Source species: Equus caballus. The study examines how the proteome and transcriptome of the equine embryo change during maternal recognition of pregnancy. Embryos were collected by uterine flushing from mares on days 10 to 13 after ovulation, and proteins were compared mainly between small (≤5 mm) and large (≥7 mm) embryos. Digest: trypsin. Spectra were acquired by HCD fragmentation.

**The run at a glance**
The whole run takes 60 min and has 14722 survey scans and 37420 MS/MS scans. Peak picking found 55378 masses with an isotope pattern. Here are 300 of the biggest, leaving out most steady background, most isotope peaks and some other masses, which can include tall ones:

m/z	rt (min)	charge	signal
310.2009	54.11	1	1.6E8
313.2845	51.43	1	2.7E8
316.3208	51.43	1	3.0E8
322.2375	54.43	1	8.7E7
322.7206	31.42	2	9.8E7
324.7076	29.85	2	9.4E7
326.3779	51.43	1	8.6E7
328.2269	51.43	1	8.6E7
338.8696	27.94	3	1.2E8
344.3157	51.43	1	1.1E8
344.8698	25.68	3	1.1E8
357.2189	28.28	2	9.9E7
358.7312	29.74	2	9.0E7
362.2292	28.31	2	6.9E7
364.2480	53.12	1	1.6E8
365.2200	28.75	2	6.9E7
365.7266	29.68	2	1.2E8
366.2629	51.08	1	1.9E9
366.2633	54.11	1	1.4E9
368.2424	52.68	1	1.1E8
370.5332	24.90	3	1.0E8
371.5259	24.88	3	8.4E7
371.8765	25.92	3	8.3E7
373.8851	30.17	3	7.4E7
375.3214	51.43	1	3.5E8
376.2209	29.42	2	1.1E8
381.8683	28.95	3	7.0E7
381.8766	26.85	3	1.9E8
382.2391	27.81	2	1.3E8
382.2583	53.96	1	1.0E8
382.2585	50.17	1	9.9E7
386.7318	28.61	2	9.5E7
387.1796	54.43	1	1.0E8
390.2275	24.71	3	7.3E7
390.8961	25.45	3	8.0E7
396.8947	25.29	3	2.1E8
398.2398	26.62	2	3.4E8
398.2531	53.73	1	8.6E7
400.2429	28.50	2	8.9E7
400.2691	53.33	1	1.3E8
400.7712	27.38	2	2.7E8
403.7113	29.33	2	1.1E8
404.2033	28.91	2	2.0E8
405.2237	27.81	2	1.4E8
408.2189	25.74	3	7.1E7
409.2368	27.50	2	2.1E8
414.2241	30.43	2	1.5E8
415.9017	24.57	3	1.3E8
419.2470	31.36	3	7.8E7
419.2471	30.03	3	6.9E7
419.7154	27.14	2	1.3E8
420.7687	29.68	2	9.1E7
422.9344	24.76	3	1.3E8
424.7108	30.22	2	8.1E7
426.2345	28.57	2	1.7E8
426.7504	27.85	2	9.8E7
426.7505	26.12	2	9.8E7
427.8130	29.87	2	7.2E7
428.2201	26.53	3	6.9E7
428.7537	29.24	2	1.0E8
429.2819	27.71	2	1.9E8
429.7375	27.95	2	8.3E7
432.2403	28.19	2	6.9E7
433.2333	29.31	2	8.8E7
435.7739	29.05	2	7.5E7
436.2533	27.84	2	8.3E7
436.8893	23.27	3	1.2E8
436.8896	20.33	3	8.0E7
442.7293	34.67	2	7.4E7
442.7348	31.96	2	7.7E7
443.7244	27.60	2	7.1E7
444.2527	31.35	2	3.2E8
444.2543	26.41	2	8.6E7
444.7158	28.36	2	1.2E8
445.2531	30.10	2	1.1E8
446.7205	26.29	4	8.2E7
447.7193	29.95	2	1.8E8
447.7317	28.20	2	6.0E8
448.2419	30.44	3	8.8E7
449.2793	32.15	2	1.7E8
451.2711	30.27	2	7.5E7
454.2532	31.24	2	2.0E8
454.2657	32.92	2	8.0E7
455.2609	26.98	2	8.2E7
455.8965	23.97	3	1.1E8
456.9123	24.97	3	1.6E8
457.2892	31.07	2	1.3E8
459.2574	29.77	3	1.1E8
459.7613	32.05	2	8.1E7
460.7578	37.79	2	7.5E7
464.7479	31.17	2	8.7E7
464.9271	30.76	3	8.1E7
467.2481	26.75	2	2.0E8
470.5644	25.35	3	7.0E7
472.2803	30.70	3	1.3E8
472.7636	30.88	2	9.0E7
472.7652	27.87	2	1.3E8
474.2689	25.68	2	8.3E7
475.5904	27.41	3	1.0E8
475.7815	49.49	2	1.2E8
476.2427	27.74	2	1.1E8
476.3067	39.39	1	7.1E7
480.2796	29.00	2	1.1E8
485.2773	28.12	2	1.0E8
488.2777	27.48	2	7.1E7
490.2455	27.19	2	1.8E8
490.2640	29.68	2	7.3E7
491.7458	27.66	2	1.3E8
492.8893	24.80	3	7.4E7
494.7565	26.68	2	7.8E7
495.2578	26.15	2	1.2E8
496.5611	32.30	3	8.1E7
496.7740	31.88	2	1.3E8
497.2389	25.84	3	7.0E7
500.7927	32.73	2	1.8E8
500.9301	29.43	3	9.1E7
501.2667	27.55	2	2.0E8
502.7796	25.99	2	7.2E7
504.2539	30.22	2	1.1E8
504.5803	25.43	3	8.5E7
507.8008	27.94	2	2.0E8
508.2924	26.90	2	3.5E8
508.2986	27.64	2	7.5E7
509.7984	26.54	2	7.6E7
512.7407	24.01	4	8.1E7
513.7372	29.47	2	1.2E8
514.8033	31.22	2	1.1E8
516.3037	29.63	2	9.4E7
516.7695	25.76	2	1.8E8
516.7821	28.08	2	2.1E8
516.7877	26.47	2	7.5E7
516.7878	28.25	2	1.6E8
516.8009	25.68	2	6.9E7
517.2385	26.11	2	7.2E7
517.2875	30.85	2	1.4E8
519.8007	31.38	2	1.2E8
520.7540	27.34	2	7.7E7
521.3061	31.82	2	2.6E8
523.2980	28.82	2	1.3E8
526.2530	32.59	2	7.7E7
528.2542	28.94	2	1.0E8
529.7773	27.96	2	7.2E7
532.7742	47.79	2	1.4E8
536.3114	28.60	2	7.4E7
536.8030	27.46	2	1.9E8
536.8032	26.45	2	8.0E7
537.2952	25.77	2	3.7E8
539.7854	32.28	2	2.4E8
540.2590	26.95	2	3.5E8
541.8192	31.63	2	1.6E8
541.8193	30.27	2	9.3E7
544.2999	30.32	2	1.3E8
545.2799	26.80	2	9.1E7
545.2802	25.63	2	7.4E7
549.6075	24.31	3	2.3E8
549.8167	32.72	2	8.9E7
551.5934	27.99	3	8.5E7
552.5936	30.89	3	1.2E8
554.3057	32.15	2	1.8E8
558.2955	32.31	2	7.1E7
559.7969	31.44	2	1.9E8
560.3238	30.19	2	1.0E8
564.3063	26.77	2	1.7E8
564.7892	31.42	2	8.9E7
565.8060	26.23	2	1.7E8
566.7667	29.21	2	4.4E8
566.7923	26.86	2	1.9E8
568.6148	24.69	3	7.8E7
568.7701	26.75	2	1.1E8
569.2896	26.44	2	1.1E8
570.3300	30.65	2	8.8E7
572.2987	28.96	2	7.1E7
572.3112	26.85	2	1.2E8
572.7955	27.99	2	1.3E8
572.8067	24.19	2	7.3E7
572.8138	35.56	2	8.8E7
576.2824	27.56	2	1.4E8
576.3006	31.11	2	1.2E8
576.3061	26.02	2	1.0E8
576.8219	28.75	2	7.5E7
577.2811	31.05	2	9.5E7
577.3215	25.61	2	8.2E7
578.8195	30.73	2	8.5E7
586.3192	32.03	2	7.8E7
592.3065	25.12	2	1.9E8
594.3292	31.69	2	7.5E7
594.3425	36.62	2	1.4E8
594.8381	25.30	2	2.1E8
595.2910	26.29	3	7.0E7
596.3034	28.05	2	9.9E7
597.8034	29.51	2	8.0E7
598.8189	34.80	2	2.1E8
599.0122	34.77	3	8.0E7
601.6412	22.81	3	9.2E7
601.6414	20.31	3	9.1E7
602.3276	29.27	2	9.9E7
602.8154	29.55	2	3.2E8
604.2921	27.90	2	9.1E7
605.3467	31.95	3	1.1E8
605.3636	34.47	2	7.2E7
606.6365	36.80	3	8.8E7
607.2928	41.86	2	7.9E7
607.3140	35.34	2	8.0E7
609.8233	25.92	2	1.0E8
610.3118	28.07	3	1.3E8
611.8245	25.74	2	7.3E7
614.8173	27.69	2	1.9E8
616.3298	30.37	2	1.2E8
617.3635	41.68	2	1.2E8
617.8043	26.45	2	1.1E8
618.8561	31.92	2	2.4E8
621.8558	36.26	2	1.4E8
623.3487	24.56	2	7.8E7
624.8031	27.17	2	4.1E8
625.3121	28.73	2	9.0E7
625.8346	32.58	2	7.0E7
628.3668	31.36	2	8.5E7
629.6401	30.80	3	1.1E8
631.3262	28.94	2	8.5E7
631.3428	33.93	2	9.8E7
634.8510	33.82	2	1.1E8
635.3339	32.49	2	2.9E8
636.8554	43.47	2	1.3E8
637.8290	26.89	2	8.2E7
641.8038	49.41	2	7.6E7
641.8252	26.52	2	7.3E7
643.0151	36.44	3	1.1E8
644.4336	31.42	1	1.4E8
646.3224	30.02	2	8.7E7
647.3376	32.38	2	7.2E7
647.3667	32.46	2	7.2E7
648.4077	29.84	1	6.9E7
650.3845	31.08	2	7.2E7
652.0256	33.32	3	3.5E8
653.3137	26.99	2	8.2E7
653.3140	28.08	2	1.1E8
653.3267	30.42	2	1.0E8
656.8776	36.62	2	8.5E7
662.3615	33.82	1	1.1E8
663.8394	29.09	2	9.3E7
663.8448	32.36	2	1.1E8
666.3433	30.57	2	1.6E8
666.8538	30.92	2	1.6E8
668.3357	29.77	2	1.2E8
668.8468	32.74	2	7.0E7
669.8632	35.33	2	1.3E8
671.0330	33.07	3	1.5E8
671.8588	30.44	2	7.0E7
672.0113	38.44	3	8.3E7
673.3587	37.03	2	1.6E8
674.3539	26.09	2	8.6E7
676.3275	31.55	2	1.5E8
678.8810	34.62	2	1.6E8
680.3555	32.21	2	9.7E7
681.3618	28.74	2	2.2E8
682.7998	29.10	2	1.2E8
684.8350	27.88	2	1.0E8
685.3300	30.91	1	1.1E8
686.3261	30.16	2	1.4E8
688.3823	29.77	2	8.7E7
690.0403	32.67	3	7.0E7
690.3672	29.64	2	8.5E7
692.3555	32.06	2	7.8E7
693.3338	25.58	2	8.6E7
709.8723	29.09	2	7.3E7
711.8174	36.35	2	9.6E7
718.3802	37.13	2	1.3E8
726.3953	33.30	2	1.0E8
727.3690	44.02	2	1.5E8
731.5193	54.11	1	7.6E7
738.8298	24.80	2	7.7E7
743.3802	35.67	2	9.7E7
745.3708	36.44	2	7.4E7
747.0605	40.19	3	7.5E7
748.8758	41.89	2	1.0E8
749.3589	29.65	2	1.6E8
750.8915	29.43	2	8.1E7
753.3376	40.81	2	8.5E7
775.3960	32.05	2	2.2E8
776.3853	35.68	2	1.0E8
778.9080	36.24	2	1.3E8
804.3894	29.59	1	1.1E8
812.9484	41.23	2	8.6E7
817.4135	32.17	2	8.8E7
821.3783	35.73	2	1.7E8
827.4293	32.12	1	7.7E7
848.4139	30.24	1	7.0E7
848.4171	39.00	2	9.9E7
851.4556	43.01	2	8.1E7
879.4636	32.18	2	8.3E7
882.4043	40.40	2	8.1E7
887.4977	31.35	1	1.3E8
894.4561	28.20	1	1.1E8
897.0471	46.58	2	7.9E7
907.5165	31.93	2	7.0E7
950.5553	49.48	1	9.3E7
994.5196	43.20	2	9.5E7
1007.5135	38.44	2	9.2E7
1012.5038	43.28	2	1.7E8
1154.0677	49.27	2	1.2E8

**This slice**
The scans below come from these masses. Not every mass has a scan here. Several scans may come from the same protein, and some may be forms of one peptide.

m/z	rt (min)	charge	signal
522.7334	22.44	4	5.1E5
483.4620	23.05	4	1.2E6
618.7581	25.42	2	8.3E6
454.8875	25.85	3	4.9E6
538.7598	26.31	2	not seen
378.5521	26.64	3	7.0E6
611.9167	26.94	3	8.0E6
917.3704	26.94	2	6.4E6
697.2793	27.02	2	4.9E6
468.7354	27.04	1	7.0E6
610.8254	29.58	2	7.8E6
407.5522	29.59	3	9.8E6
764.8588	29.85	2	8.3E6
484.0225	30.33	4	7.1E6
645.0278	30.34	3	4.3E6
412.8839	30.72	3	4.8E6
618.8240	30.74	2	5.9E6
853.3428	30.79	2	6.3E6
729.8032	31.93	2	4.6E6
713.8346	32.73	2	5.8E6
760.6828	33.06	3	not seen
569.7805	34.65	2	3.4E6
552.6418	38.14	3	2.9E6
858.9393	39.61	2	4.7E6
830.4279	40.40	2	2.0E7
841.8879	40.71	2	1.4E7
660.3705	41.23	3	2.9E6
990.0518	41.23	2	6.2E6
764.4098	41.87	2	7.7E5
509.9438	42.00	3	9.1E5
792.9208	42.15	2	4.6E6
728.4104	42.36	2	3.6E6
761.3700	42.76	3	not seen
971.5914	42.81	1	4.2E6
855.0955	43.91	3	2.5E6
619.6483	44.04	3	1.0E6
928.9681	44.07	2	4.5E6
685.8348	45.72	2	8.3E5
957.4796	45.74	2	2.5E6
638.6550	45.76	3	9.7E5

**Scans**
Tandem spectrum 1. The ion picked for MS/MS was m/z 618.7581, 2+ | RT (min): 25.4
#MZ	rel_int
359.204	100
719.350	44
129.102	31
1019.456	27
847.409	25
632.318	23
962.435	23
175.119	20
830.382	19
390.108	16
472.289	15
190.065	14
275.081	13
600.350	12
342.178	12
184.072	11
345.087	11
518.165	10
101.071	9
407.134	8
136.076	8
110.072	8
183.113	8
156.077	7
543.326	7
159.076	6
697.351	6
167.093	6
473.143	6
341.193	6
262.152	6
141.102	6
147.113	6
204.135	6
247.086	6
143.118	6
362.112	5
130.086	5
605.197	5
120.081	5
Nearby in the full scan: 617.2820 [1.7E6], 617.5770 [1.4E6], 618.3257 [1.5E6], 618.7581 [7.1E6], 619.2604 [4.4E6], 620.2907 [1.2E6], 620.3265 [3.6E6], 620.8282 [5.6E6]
Sequence: (cam)-C(cam)GDQSC(cam)IPSR [0.90]
Matched peaks: 101.07 immonium Q; 175.12 y1; 190.07 a1; 247.09 a2; 262.15 y2; 275.08 b2; 341.19 y3-H2O; 342.18 y3-NH3; 359.20 y3; 362.11 a3; 390.11 b3; 472.29 y4; 518.17 b4; 605.20 b5; 632.32 y5; 719.35 y6; 830.38 y7-NH3; 847.41 y7; 962.44 y8; 1019.46 y9

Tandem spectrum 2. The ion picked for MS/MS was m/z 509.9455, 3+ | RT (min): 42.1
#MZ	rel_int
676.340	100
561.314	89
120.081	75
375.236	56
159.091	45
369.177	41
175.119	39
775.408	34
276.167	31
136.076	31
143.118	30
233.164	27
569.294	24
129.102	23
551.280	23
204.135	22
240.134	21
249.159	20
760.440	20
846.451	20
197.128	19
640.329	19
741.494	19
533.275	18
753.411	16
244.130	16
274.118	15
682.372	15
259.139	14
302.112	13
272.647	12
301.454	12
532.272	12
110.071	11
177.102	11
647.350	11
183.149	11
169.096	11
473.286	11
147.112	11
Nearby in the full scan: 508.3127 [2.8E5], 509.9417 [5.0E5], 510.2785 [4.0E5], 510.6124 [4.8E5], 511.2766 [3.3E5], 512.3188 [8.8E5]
Sequence: LPAAESLAVDWVTR [0.99]
Matched peaks: 159.09 immonium W; 169.10 int(PA); 175.12 y1; 183.15 a2; 240.13 int(PAA); 259.14 y2-NH3; 272.65 y4-NH3(2+); 274.12 int(DW-CO); 276.17 y2; 302.11 int(DW); 369.18 int(PAAE); 375.24 y3; 551.28 b6-H2O; 561.31 y4; 569.29 b6; 676.34 y5; 682.37 b7; 753.41 b8; 775.41 y6; 846.45 y7

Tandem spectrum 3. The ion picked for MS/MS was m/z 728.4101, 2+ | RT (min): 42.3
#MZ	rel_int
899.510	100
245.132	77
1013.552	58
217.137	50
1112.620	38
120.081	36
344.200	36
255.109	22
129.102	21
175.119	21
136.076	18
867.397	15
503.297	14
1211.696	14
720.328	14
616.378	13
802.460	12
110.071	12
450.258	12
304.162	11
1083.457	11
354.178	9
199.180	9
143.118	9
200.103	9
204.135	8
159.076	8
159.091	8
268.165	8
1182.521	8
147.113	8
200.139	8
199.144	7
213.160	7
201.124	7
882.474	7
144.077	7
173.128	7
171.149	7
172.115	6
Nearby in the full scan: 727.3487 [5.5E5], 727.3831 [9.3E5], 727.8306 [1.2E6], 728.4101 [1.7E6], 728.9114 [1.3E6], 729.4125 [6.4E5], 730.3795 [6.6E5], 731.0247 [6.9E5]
Sequence: MLVVNPWLTQVR [0.99]
Matched peaks: 159.09 immonium W; 171.15 int(VV-CO); 175.12 y1; 199.14 int(VV); 213.16 int(LV); 217.14 a2; 245.13 b2; 344.20 b3; 450.26 y7(2+); 503.30 y4; 616.38 y5; 802.46 y6; 899.51 y7; 1013.55 y8; 1112.62 y9; 1211.70 y10

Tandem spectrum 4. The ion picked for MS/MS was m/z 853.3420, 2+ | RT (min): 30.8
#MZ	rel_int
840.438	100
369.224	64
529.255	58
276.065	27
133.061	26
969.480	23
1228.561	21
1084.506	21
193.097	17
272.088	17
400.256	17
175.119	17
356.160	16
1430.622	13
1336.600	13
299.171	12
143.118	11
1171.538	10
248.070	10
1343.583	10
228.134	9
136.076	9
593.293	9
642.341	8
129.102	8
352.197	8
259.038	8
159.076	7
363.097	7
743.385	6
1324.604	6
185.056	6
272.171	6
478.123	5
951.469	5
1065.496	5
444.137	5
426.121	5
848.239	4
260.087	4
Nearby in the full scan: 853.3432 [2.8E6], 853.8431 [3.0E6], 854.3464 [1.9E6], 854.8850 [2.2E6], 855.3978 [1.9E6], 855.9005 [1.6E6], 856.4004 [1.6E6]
Sequence: DC(cam)SDGSDEPTIC(cam)PPR [0.99]
Matched peaks: 175.12 y1; 248.07 a2; 260.09 int(SDG); 272.17 y2; 276.07 b2; 352.20 y3-NH3; 363.10 b3; 369.22 y3; 478.12 b4; 529.26 y4; 642.34 y5; 743.39 y6; 840.44 y7; 848.24 b8-H2O; 951.47 y8-H2O; 969.48 y8; 1084.51 y9; 1171.54 y10; 1228.56 y11; 1343.58 y12; 1430.62 y13

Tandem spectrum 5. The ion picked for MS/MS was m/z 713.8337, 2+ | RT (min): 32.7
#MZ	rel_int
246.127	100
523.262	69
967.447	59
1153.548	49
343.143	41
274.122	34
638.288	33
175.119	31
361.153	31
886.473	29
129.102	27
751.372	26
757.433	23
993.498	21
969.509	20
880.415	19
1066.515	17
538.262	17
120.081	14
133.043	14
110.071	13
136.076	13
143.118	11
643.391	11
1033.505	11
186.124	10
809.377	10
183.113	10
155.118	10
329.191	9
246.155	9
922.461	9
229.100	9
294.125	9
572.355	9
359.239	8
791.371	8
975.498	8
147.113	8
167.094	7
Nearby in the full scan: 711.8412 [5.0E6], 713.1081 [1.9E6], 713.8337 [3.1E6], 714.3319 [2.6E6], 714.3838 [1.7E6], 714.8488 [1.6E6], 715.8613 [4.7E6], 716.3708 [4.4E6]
Sequence: C(cam)LSVSELN(deam)GQYR [0.99]
Matched peaks: 133.04 a1; 136.08 immonium Y; 175.12 y1; 246.13 a2; 274.12 b2; 343.14 b3-H2O; 361.15 b3; 523.26 y4; 638.29 y5; 751.37 y6; 880.42 y7; 967.45 y8; 1066.52 y9; 1153.55 y10

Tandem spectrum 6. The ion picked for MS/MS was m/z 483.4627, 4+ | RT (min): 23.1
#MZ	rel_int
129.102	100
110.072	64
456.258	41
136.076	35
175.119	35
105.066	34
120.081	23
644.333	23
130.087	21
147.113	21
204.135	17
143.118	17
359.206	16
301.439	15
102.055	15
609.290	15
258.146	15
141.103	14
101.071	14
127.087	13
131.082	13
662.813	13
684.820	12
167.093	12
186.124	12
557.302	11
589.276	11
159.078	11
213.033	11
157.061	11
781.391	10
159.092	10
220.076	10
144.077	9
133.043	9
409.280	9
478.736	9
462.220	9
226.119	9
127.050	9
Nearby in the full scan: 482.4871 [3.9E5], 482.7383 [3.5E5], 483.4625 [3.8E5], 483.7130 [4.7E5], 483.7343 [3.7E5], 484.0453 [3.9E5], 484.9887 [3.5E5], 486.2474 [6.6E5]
Sequence: SC(cam)SGSQFHC(cam)VHSTPPSR [0.99]
Matched peaks: 101.07 immonium Q; 110.07 immonium H; 120.08 immonium F; 133.04 immonium C(cam); 175.12 y1; 220.08 a2; 359.21 y3; 456.26 y4; 557.30 y5; 589.28 y10(2+); 644.33 y6; 662.81 y11(2+); 781.39 y7

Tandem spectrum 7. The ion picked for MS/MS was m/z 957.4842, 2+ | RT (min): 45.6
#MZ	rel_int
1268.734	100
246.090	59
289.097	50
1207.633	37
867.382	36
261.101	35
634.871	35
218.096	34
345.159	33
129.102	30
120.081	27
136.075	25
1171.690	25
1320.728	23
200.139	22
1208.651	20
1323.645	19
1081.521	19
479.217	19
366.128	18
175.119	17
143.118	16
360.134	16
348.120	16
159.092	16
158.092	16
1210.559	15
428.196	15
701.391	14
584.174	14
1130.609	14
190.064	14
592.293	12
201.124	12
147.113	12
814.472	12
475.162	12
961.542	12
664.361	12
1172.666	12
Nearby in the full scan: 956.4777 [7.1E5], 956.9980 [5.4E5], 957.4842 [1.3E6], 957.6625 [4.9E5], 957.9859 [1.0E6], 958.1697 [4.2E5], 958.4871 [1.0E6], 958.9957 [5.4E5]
Sequence: (cam)-C(cam)AADGNPPLFLLAENVR [0.70]
Matched peaks: 120.08 immonium F; 158.09 y1-NH3; 175.12 y1; 190.06 a1; 261.10 a2; 289.10 b2; 360.13 b3; 475.16 b4; 634.87 y11(2+); 701.39 y6; 814.47 y7; 961.54 y8; 1171.69 y10; 1268.73 y11

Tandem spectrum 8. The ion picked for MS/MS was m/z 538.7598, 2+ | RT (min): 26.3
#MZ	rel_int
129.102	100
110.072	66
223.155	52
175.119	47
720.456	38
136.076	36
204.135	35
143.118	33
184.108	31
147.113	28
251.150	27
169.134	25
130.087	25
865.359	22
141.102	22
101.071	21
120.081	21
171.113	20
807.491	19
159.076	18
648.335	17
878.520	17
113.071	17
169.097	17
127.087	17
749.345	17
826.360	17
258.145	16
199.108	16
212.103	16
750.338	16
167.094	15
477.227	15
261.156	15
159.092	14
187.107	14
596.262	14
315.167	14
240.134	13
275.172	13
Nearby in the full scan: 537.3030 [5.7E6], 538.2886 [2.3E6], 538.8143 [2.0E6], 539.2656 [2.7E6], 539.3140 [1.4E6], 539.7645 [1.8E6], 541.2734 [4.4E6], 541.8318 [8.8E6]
Sequence: none found

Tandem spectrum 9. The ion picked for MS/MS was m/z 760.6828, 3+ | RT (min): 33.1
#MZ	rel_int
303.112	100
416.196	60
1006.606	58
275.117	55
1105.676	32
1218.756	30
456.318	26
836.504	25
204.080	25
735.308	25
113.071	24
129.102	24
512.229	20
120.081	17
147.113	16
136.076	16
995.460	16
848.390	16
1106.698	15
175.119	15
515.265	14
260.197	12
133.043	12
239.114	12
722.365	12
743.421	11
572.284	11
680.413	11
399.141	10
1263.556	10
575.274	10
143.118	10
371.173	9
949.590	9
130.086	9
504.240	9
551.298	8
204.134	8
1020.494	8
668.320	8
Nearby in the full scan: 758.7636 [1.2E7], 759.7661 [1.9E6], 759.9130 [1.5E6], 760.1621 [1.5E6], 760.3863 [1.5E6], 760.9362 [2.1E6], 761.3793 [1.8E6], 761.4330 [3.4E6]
Sequence: THC(cam)LPLC(cam)SSTQFLC(cam)ANNEK [0.90]
Matched peaks: 120.08 immonium F; 129.10 y1-H2O; 130.09 y1-NH3; 133.04 immonium C(cam); 147.11 y1; 239.11 b2; 371.17 int(C(cam)LP); 399.14 b3; 504.24 y4; 512.23 b4; 575.27 y5; 722.37 b6; 735.31 y6; 848.39 y7; 995.46 y8

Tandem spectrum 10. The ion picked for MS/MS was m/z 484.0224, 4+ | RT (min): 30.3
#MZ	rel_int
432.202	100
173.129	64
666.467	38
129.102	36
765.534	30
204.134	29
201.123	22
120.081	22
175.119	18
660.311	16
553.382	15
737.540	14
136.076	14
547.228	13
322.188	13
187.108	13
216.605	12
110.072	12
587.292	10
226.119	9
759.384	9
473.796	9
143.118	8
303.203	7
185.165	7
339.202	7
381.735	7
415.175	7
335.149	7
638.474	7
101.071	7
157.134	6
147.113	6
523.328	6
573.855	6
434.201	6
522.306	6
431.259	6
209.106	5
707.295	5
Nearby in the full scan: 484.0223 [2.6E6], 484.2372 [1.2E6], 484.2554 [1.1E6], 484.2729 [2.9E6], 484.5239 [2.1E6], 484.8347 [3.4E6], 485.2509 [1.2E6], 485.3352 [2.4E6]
Sequence: TVIAHVSKPGAIVLDPC(cam)R [0.90]
Matched peaks: 110.07 immonium H; 173.13 a2; 175.12 y1; 187.11 int(VS); 201.12 b2; 216.61 y3(2+); 226.12 int(PGA); 322.19 int(IAH); 335.15 y2; 339.20 int(PGAI); 415.18 y3-NH3; 432.20 y3; 522.31 b5; 547.23 y4; 660.31 y5; 759.38 y6

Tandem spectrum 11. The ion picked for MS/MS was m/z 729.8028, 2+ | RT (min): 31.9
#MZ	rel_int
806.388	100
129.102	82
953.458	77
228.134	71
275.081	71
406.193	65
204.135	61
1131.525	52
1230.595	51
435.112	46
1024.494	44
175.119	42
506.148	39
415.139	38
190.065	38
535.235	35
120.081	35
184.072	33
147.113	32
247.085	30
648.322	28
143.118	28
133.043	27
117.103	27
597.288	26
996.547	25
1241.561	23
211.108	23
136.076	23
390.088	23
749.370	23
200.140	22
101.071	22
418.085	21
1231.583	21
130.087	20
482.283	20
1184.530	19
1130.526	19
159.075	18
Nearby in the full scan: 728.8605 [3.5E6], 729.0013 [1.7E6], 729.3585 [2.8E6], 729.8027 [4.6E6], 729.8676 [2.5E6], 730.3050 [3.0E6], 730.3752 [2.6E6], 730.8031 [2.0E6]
Sequence: (cam)-C(cam)GC(cam)AFGTLESDGK [0.90]
Matched peaks: 120.08 immonium F; 129.10 y1-H2O; 130.09 y1-NH3; 133.04 immonium C(cam); 147.11 y1; 159.08 int(GT); 190.07 a1; 204.14 y2; 247.09 a2; 275.08 b2; 406.19 y4; 435.11 b3; 506.15 b4; 535.24 y5; 648.32 y6; 749.37 y7; 806.39 y8; 953.46 y9; 1024.49 y10; 1184.53 y11; 1241.56 y12

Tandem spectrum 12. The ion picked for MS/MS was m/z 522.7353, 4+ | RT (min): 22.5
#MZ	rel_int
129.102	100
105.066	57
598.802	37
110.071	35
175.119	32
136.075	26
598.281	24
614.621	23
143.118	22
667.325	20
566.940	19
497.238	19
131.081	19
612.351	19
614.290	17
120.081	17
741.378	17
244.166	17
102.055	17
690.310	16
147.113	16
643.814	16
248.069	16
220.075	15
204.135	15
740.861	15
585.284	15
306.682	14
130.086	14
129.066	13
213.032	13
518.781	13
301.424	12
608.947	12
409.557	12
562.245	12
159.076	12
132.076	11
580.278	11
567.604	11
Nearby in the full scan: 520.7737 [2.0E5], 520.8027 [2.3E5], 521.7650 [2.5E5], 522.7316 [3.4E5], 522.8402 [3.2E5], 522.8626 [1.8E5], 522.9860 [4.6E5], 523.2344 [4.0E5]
Sequence: SC(cam)SGSQFHC(cam)VHSTPPSRR as its M+1 isotope [0.70] or SC(cam)SGSQ(deam)FHC(cam)VHSTPPSRR [0.20]
The 1 Da shift has two readings: isotope or deamidation.
Matched peaks, assuming the first: 110.07 immonium H; 120.08 immonium F; 175.12 y1; 220.08 a2; 248.07 b2; 306.68 y5(2+); 518.78 y9(2+); 598.80 y10(2+); 612.35 y5; 667.33 y11(2+); 740.86 y12(2+)

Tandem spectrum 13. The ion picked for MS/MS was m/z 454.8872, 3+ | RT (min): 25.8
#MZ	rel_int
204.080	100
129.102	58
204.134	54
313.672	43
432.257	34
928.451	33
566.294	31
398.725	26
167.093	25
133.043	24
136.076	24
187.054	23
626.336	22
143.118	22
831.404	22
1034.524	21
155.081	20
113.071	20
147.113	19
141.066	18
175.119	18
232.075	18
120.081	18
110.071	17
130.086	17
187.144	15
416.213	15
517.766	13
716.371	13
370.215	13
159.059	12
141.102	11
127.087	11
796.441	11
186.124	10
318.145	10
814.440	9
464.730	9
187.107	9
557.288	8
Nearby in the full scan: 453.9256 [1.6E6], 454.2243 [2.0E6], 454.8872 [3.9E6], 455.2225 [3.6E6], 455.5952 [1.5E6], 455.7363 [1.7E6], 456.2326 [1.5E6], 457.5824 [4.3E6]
Sequence: C(cam)APGYIREPN(deam)GK [0.99]
Matched peaks: 127.09 int(PG-CO); 129.10 y1-H2O; 130.09 y1-NH3; 133.04 a1; 136.08 immonium Y; 147.11 y1; 155.08 int(PG); 186.12 y2-H2O; 187.11 y2-NH3; 204.08 a2; 204.13 y2; 232.08 b2; 318.15 int(PGY); 416.21 y4; 517.77 y9(2+); 557.29 y10-H2O(2+); 566.29 y10(2+); 716.37 int(PGYIRE); 814.44 y7; 1034.52 y9

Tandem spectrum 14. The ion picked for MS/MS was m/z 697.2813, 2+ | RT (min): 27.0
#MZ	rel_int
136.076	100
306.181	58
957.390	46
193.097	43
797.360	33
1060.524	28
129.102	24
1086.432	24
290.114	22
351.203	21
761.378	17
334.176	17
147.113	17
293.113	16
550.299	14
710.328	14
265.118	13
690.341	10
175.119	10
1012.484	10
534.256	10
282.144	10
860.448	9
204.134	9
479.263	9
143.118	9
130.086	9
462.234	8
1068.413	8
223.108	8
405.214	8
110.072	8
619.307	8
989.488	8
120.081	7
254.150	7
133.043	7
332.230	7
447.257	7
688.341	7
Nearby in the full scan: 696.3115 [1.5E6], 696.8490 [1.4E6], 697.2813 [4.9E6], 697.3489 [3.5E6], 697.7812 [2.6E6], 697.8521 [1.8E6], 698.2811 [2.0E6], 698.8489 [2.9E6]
Sequence: GSYEC(cam)SC(cam)AQGFK [0.99]
Matched peaks: 120.08 immonium F; 129.10 y1-H2O; 130.09 y1-NH3; 133.04 immonium C(cam); 136.08 immonium Y; 147.11 y1; 265.12 int(YE-CO); 290.11 b3-H2O; 293.11 int(YE); 334.18 y3-NH3; 351.20 y3; 462.23 y4-NH3; 479.26 y4; 550.30 y5; 710.33 y6; 797.36 y7; 957.39 y8; 1068.41 y9-H2O; 1086.43 y9

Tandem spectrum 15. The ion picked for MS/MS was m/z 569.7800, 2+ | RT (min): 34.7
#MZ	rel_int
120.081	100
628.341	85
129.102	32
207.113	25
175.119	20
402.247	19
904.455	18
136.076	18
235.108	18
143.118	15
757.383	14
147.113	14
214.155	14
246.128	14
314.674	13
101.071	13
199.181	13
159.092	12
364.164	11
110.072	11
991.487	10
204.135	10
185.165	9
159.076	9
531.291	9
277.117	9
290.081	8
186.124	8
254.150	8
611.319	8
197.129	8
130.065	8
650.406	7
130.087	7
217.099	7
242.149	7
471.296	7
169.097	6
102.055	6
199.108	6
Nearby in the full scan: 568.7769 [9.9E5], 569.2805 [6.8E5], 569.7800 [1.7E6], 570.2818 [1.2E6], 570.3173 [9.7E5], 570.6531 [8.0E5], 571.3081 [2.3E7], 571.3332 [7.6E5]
Sequence: FSFEPE(cam)GIR [0.35]
Matched peaks: 102.06 immonium E; 120.08 immonium F; 175.12 y1; 207.11 a2; 217.10 b2-H2O; 235.11 b2; 277.12 int(FE); 314.67 y5(2+); 364.16 b3-H2O; 531.29 y4; 611.32 y5-NH3; 628.34 y5; 757.38 y6; 904.46 y7; 991.49 y8

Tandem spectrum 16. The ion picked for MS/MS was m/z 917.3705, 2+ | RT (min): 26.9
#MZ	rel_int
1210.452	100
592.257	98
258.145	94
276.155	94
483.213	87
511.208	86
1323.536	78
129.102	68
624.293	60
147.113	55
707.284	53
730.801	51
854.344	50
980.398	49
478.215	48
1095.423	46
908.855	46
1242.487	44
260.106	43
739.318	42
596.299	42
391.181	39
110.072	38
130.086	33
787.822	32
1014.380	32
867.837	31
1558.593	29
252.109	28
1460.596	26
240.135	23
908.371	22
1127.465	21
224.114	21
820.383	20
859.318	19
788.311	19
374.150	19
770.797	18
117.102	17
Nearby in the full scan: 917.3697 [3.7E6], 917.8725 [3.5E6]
Sequence: VC(cam)NHLDDC(cam)LDNSDEK [0.99]
Matched peaks: 110.07 immonium H; 129.10 y1-H2O; 130.09 y1-NH3; 147.11 y1; 224.11 int(NH-CO); 252.11 int(NH); 258.15 y2-H2O; 260.11 b2; 276.16 y2; 374.15 b3; 391.18 y3; 478.22 y4; 483.21 a4; 511.21 b4; 592.26 y5; 596.30 a5; 624.29 b5; 707.28 y6; 730.80 y12(2+); 739.32 b6; 770.80 b13-H2O(2+); 787.82 y13(2+); 854.34 b7; 859.32 y14-NH3(2+); 867.84 y14(2+); 908.37 p-H2O(2+); 908.86 p-NH3(2+); 980.40 y8; 1014.38 b8; 1095.42 y9; 1127.47 b9; 1210.45 y10; 1242.49 b10; 1323.54 y11; 1460.60 y12; 1558.59 b13

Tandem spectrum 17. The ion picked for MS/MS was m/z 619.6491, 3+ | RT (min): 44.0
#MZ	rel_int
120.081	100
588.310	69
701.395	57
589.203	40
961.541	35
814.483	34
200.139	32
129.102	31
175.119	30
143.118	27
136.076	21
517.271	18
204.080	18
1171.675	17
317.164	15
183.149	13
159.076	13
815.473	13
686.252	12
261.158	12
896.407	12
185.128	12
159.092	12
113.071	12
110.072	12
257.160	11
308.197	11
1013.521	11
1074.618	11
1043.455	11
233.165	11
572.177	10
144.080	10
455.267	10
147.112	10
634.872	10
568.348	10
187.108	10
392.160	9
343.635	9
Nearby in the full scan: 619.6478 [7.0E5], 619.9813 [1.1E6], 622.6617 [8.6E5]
Sequence: C(cam)AADGNPPLFLLAENVR [0.99]
Matched peaks: 120.08 immonium F; 175.12 y1; 185.13 int(LA); 204.08 a2; 233.17 int(LF-CO); 257.16 y2-NH3; 261.16 int(LF); 308.20 int(PPL); 455.27 int(PPLF); 517.27 y4; 568.35 int(PPLFL); 572.18 b6-NH3; 588.31 y5; 589.20 b6; 634.87 y11(2+); 686.25 b7; 701.40 y6; 814.48 y7; 896.41 b9; 961.54 y8; 1043.46 b10; 1074.62 y9; 1171.68 y10

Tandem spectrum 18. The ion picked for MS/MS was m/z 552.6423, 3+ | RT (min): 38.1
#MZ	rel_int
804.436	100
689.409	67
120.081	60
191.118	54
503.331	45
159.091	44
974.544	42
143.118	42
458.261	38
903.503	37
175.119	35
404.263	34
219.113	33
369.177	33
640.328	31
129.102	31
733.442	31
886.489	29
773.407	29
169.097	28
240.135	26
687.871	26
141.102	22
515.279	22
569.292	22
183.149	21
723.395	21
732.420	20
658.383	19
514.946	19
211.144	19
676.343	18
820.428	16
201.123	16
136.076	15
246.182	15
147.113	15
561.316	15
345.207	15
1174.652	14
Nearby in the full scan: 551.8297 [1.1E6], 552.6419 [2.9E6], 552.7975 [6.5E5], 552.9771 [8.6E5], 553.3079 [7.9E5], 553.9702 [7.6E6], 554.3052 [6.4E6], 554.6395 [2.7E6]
Relative to scan 2, the neutral mass is about 128.09 Da heavier. The peaks in common include that scan's b6. Shifted by that mass: scan 2's y2 to 404.26 (y3 here), y3 to 503.33 (y4 here), y4 to 689.41 (y5 here), y5 to 804.44 (y6 here), y6 to 903.50 (y7 here).
Sequence: LPAAESLAVDWVTRK [0.99]
Matched peaks: 129.10 y1-H2O; 141.10 int(PA-CO); 147.11 y1; 159.09 immonium W; 169.10 int(PA); 183.15 a2; 201.12 int(SL); 211.14 b2; 240.14 int(PAA); 345.21 y5(2+); 369.18 int(PAAE); 404.26 y3; 503.33 y4; 514.95 y14(3+); 515.28 y14(3+) 13C; 569.29 b6; 687.87 y12(2+); 689.41 y5; 723.40 y13(2+); 804.44 y6; 903.50 y7; 974.54 y8; 1174.65 y10

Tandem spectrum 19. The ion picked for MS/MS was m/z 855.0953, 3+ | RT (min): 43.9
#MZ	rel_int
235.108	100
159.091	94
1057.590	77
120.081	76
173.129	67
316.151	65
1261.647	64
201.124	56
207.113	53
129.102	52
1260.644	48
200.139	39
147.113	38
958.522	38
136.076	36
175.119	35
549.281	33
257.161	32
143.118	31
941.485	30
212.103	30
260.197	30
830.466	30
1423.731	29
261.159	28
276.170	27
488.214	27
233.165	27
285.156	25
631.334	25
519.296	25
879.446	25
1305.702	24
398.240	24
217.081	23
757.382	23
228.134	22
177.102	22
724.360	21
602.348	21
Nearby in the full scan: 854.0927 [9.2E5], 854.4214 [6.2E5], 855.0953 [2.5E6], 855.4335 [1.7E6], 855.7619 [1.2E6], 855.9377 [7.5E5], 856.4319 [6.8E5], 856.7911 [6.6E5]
Sequence: AYIPNFESENNNIVQEVNLDLK [0.90]
Matched peaks: 120.08 immonium F; 129.10 y1-H2O; 136.08 immonium Y; 147.11 y1; 207.11 a2; 235.11 b2; 260.20 y2; 488.21 int(PNFE); 602.35 y5; 830.47 y7; 941.49 y8-NH3; 958.52 y8; 1057.59 y9

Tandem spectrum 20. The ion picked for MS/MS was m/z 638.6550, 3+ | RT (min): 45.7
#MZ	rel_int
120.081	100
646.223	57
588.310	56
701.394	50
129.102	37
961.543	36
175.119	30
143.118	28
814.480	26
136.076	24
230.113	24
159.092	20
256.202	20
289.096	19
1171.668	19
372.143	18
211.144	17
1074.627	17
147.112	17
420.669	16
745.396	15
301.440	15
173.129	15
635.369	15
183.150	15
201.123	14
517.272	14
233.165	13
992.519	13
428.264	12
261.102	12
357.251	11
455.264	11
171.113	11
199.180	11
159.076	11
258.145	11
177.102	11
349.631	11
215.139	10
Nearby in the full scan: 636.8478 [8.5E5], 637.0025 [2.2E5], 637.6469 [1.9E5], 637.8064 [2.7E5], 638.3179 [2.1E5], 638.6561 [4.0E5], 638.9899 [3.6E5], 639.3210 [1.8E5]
Against scan 17, the neutral mass is about 57.02 Da heavier. Shared peaks include that scan's y1, y4, y5, y6, y7, y8 and y9. Shifted by that mass: scan 17's b6 to 646.22.
Sequence: (cam)-C(cam)AADGNPPLFLLAENVR [0.65]
Matched peaks: 120.08 immonium F; 175.12 y1; 183.15 int(PL-CO); 211.14 int(PL); 261.10 a2; 289.10 b2; 455.26 int(PPLF); 517.27 y4; 588.31 y5; 646.22 b6; 701.39 y6; 814.48 y7; 961.54 y8; 1074.63 y9

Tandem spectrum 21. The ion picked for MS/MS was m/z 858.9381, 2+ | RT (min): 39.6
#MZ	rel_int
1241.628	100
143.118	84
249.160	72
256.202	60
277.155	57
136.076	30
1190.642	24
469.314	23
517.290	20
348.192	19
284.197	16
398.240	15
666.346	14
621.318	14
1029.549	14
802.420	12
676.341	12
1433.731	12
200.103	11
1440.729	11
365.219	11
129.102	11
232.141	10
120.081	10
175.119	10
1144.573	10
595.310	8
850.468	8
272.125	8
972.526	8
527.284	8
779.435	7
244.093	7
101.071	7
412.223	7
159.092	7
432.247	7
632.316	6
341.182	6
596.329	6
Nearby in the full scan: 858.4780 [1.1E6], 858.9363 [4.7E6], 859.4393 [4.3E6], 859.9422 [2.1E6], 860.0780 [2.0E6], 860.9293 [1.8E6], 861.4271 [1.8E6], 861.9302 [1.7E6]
Sequence: YIAQPD(cam)GLAVDWVGR [0.30]
Matched peaks: 101.07 immonium Q; 136.08 immonium Y; 159.09 immonium W; 175.12 y1; 200.10 int(AQ); 232.14 y2; 249.16 a2; 277.16 b2; 284.20 int(LAV); 348.19 b3; 517.29 y4; 621.32 y11(2+); 632.32 y5; 676.34 y12-H2O(2+); 802.42 y7; 972.53 y9; 1144.57 y10; 1241.63 y11; 1440.73 y13

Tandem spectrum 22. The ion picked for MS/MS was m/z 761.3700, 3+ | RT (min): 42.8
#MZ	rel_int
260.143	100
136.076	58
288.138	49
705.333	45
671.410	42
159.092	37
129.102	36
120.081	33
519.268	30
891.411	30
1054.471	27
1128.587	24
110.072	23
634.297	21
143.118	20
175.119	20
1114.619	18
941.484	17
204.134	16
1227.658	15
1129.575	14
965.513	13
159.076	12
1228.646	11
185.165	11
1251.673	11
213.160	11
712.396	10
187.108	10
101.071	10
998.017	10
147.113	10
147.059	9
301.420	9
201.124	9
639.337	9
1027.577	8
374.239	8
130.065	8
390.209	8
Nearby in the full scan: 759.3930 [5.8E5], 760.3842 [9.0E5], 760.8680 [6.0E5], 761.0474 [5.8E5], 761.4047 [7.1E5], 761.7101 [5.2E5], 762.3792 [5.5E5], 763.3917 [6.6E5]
Sequence: GIVLHPQYGYVYWADWASR as its M+1 isotope [0.80] or GIVLHPQ(deam)YGYVYWADWASR [0.05]
The 1 Da shift has two readings: isotope or deamidation.
Matched peaks, assuming the first: 101.07 immonium Q; 110.07 immonium H; 136.08 immonium Y; 143.12 a2; 159.08 int(AS); 159.09 immonium W; 175.12 y1; 185.17 int(IV-CO); 213.16 int(IV); 519.27 y4; 634.30 y5; 705.33 y6; 891.41 y7; 965.51 b9; 1054.47 y8; 1128.59 b10; 1227.66 b11

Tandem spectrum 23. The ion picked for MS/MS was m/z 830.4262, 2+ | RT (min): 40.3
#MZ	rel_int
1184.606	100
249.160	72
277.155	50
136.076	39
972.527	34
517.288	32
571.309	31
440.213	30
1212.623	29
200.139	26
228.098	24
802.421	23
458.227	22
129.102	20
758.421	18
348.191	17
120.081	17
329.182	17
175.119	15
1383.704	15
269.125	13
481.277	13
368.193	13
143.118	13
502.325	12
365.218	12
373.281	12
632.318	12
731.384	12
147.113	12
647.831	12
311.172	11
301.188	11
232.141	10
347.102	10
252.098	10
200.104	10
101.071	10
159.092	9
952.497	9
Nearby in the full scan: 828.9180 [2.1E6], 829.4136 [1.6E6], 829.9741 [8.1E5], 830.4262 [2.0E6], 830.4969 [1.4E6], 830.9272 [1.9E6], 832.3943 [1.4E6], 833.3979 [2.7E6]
Sequence: YIAQPDGLAVDWVGR [0.99]
Matched peaks: 101.07 immonium Q; 136.08 immonium Y; 159.09 immonium W; 175.12 y1; 200.10 int(AQ); 232.14 y2; 249.16 a2; 277.16 b2; 348.19 b3; 517.29 y4; 632.32 y5; 647.83 y12-H2O(2+); 731.38 y6; 802.42 y7; 972.53 y9; 1184.61 y11; 1383.70 y13

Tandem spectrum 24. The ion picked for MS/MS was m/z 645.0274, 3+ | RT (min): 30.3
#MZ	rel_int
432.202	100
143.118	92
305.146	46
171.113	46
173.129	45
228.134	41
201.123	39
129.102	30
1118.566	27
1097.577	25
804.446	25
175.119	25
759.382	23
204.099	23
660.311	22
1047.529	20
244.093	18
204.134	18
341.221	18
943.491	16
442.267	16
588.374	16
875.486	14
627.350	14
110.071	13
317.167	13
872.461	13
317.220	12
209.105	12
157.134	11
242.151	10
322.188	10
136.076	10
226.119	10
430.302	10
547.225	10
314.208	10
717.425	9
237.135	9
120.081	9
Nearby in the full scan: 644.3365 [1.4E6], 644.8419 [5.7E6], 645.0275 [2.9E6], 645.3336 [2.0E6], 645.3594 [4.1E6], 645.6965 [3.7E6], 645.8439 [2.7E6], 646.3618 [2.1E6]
Same neutral mass as scan 10, in a different charge state and at about the same time. Recurring here: that scan's b2, y1, y3, y4, y5 and y6.
Sequence: TVIAHVSKPGAIVLDPC(cam)R [0.99]
Matched peaks: 110.07 immonium H; 173.13 a2; 175.12 y1; 201.12 b2; 226.12 int(PGA); 242.15 int(GAI); 314.21 b3; 322.19 int(IAH); 341.22 int(GAIV); 432.20 y3; 547.23 y4; 660.31 y5; 759.38 y6; 872.46 y7; 943.49 y8; 1097.58 y10

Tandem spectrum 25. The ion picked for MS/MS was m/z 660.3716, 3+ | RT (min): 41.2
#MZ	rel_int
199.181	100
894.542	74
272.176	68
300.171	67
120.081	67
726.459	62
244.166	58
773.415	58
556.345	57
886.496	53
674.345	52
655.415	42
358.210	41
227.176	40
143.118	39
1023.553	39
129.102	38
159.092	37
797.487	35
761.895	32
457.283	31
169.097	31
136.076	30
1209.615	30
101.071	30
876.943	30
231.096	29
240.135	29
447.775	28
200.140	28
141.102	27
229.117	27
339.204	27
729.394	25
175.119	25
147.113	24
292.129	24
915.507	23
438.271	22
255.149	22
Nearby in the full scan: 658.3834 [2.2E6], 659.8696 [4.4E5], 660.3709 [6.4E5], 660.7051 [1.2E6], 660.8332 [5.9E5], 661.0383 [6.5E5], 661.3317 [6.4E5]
Sequence: WLISTQLDQPAAVVVNPK [0.99]
Matched peaks: 101.07 immonium Q; 129.10 y1-H2O; 141.10 int(PA-CO); 147.11 y1; 159.09 immonium W; 169.10 int(PA); 199.18 int(LI-CO); 227.18 int(LI); 229.12 int(LD); 240.14 int(PAA); 244.17 y2; 272.18 a2; 300.17 b2; 339.20 int(PAAV); 358.21 y3; 438.27 int(PAAVV); 447.78 y9(2+); 556.35 y5; 655.42 y6; 729.39 b6; 797.49 y8; 894.54 y9

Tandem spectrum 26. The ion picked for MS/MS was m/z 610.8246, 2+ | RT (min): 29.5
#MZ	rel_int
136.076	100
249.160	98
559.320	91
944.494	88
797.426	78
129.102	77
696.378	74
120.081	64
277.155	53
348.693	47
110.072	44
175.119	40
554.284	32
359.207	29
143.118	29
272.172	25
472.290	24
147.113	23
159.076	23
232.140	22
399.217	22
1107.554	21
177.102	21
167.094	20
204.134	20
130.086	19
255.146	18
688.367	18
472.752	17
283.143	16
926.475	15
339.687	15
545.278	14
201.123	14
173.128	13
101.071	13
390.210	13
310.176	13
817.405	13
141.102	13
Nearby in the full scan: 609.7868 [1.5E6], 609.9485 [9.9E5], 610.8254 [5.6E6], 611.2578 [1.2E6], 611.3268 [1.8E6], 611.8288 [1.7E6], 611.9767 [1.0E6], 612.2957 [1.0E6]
Sequence: IYFTHSLSPR [0.99]
Matched peaks: 110.07 immonium H; 120.08 immonium F; 136.08 immonium Y; 173.13 int(SL-CO); 175.12 y1; 201.12 int(SL); 249.16 a2; 255.15 y2-NH3; 272.17 y2; 277.16 b2; 339.69 y6-H2O(2+); 348.69 y6(2+); 359.21 y3; 390.21 y7-H2O(2+); 399.22 y7(2+); 472.29 y4; 472.75 y8(2+); 545.28 y9-H2O(2+); 554.28 y9(2+); 559.32 y5; 696.38 y6; 797.43 y7; 944.49 y8; 1107.55 y9

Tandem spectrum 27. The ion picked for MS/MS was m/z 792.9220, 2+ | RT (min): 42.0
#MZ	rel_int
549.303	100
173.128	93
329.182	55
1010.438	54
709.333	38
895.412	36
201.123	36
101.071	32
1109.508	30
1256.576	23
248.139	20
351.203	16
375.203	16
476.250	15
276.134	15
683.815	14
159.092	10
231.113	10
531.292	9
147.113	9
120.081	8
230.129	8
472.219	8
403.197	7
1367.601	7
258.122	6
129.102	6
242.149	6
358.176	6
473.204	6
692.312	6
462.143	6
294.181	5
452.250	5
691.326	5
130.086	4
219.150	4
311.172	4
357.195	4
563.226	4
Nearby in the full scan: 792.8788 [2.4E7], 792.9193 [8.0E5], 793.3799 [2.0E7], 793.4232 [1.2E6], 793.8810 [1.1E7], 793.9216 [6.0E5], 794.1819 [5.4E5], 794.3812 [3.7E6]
Sequence: (cam)-LPAAESLAVDWVTR [0.20] or LPAAE(cam)SLAVDWVTR [0.10] or LPAAESLAVD(cam)WVTR [0.05] or SLIPEM(ox)FIVSSFAK [0.05]
Matched peaks, assuming the first: 159.09 immonium W

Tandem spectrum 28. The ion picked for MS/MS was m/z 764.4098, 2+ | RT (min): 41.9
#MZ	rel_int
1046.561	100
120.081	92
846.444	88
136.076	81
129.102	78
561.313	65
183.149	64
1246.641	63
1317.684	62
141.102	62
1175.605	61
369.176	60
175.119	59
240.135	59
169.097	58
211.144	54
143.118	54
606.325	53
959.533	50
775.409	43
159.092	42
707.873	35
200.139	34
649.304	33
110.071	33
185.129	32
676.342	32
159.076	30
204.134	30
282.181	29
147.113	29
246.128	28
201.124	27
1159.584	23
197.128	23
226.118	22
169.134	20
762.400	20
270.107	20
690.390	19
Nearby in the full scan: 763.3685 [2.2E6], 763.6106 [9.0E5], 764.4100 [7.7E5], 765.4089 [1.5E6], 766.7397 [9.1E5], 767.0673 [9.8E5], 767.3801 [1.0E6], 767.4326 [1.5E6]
Same neutral mass as scan 2, in a different charge state and at about the same time. The peaks in common include that scan's y1, y4, y5, y6 and y7.
Sequence: LPAAESLAVDWVTR [0.99]
Matched peaks: 141.10 int(PA-CO); 159.09 immonium W; 169.10 int(PA); 175.12 y1; 183.15 a2; 185.13 int(LA); 201.12 int(SL); 211.14 b2; 240.14 int(PAA); 282.18 b3; 369.18 int(PAAE); 561.31 y4; 676.34 y5; 707.87 y13(2+); 775.41 y6; 846.44 y7; 959.53 y8; 1046.56 y9; 1175.61 y10; 1246.64 y11; 1317.68 y12

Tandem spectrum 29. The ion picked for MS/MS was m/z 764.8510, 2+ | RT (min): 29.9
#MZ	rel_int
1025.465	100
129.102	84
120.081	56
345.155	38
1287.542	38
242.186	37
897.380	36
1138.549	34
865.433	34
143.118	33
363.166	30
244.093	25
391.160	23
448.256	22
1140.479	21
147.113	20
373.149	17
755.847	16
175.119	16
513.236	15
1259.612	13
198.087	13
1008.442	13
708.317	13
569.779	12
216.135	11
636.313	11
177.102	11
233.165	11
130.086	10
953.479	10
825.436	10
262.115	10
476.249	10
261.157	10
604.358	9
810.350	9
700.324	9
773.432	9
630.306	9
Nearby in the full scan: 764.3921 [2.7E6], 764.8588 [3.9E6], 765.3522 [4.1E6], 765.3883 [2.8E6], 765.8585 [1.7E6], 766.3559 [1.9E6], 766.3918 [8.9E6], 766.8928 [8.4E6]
Sequence: EGGFIC(cam)TC(cam)RPGFK [0.90]
Matched peaks: 120.08 immonium F; 129.10 y1-H2O; 130.09 y1-NH3; 147.11 y1; 244.09 b3; 363.17 a4; 373.15 b4-H2O; 391.16 b4; 448.26 y4; 513.24 y8(2+); 569.78 y9(2+); 604.36 y5; 755.85 p-H2O(2+); 865.43 y7; 1008.44 y8-NH3; 1025.47 y8; 1138.55 y9

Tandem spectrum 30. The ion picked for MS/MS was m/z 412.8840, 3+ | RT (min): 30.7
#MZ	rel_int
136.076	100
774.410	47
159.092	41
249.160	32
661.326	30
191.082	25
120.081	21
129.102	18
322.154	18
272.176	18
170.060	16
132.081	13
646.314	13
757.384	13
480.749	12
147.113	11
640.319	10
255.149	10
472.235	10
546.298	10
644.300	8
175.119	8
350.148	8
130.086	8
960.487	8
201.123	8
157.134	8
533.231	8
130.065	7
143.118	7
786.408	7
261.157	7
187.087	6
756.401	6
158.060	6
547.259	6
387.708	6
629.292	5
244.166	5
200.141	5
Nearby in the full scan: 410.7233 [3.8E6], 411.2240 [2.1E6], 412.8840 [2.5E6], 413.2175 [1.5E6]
Sequence: LYWIDRENK [0.99]
Matched peaks: 129.10 y1-H2O; 130.09 y1-NH3; 136.08 immonium Y; 147.11 y1; 159.09 immonium W; 187.09 y3-NH3(2+); 249.16 a2; 261.16 y2; 322.15 int(YW-CO); 350.15 int(YW); 387.71 y6(2+); 472.24 y7-NH3(2+); 480.75 y7(2+); 546.30 y4; 644.30 y5-NH3; 661.33 y5; 756.40 y6-H2O; 757.38 y6-NH3; 774.41 y6; 960.49 y7

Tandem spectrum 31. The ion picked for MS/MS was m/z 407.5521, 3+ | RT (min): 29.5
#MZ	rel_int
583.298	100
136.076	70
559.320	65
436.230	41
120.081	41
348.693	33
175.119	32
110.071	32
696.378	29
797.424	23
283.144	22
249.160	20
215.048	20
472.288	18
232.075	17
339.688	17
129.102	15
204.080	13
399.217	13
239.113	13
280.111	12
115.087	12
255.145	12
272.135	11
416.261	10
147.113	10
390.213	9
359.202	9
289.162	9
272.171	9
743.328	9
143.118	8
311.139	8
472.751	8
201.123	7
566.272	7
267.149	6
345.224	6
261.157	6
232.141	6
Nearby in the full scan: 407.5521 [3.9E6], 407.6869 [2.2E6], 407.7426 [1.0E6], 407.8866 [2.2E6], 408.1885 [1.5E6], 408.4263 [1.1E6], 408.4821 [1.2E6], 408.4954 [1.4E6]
The same neutral mass as scan 26, in a different charge state and at about the same time. Shared peaks include scan 26's y3, y4, y5, y6, y6(2+), y7, y7(2+) and y8(2+).
Sequence: IYFTHSLSPR [0.99]
Matched peaks: 110.07 immonium H; 120.08 immonium F; 136.08 immonium Y; 175.12 y1; 201.12 int(SL); 239.11 int(TH); 249.16 a2; 255.15 y2-NH3; 272.17 y2; 283.14 int(YF-CO); 311.14 int(YF); 339.69 y6-H2O(2+); 348.69 y6(2+); 359.20 y3; 390.21 y7-H2O(2+); 399.22 y7(2+); 472.29 y4; 472.75 y8(2+); 559.32 y5; 696.38 y6; 797.42 y7

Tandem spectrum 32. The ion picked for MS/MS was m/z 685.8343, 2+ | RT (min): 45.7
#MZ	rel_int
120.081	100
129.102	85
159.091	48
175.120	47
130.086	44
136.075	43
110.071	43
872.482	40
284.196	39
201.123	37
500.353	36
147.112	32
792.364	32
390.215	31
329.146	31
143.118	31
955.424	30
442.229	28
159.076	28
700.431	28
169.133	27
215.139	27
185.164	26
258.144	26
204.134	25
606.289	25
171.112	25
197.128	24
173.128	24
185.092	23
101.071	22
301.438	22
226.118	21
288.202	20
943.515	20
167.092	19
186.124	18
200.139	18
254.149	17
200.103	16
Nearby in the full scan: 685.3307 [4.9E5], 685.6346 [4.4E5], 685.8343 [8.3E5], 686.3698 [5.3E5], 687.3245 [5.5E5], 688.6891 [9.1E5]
Sequence: LGLMYWTDWGK as its M+1 isotope [0.99]
Matched peaks: 129.10 y1-H2O; 130.09 y1-NH3; 136.08 immonium Y; 143.12 a2; 147.11 y1; 159.09 immonium W; 171.11 b2; 186.12 y2-H2O; 204.13 y2; 284.20 b3; 390.22 y3; 606.29 y5; 792.36 y6; 955.42 y7

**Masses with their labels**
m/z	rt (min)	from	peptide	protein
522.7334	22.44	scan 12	SC(cam)SGSQFHC(cam)VHSTPPSRR as its M+1 isotope (uncertain)	LRP2
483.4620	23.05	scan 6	SC(cam)SGSQFHC(cam)VHSTPPSR	LRP2
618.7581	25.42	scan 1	(cam)-C(cam)GDQSC(cam)IPSR	LRP2
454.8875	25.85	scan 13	C(cam)APGYIREPN(deam)GK	LRP2
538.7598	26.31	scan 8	no label	-
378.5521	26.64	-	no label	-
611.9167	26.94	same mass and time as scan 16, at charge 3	VC(cam)NHLDDC(cam)LDNSDEK	LRP2
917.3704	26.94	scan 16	VC(cam)NHLDDC(cam)LDNSDEK	LRP2
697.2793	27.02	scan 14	GSYEC(cam)SC(cam)AQGFK	LRP2
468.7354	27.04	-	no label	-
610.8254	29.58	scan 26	IYFTHSLSPR	LRP2
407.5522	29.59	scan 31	IYFTHSLSPR	LRP2
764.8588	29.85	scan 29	EGGFIC(cam)TC(cam)RPGFK	LRP2
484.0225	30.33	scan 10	TVIAHVSKPGAIVLDPC(cam)R	LRP2
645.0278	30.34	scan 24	TVIAHVSKPGAIVLDPC(cam)R	LRP2
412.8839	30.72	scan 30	LYWIDRENK	LRP2
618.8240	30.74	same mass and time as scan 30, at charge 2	LYWIDRENK	LRP2
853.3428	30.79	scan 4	DC(cam)SDGSDEPTIC(cam)PPR	LRP2
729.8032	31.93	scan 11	(cam)-C(cam)GC(cam)AFGTLESDGK	LRP2
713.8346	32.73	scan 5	C(cam)LSVSELN(deam)GQYR	LRP2
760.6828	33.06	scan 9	THC(cam)LPLC(cam)SSTQFLC(cam)ANNEK	LRP2
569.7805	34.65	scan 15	FSFEPE(cam)GIR (only a guess)	LRP2, if the peptide is right
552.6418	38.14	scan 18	LPAAESLAVDWVTRK	LRP2
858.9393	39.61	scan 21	YIAQPD(cam)GLAVDWVGR (only a guess)	LRP2, if the peptide is right
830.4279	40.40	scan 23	YIAQPDGLAVDWVGR	LRP2
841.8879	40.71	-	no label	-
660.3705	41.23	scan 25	WLISTQLDQPAAVVVNPK	LRP2
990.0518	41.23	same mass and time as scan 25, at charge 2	WLISTQLDQPAAVVVNPK	LRP2
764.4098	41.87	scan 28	LPAAESLAVDWVTR	LRP2
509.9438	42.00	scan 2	LPAAESLAVDWVTR	LRP2
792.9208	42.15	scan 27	(cam)-LPAAESLAVDWVTR (only a guess)	LRP2, if the peptide is right
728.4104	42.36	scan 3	MLVVNPWLTQVR	LRP2
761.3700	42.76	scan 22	GIVLHPQYGYVYWADWASR as its M+1 isotope (uncertain)	LRP2
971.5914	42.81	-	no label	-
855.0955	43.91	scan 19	AYIPNFESENNNIVQEVNLDLK	LRP2
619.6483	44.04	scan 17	C(cam)AADGNPPLFLLAENVR	LRP2
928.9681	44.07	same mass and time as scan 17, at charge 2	C(cam)AADGNPPLFLLAENVR	LRP2
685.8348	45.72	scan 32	LGLMYWTDWGK as its M+1 isotope	LRP2
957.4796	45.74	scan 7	(cam)-C(cam)AADGNPPLFLLAENVR (uncertain)	LRP2, if the peptide is right
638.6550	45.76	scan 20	(cam)-C(cam)AADGNPPLFLLAENVR (uncertain)	LRP2, if the peptide is right

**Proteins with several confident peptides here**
- Scans 1, 2, 3, 4, 5, 6, 9, 10, 11, 12, 13, 14, 16, 17, 18, 19, 22, 23, 24, 25, 26, 28, 29, 30, 31 and 32: 23 peptides of Low-density lipoprotein receptor-related protein 2 (LRP2, F6ZGI6). These scans cover residues 2374-2386, 2439-2448, 2507-2524, 2953-2970, 3099-3113, 3184-3195, 3247-3255, 3275-3289, 3299-3310, 3331-3349, 3512-3530, 3543-3557, 3772-3781, 3990-4002, 4032-4043, 4053-4069, 4124-4160, 4184-4212 and 4314-4325 of its 4662 residues. Scans 7, 15, 20, 21 and 27 may belong here too.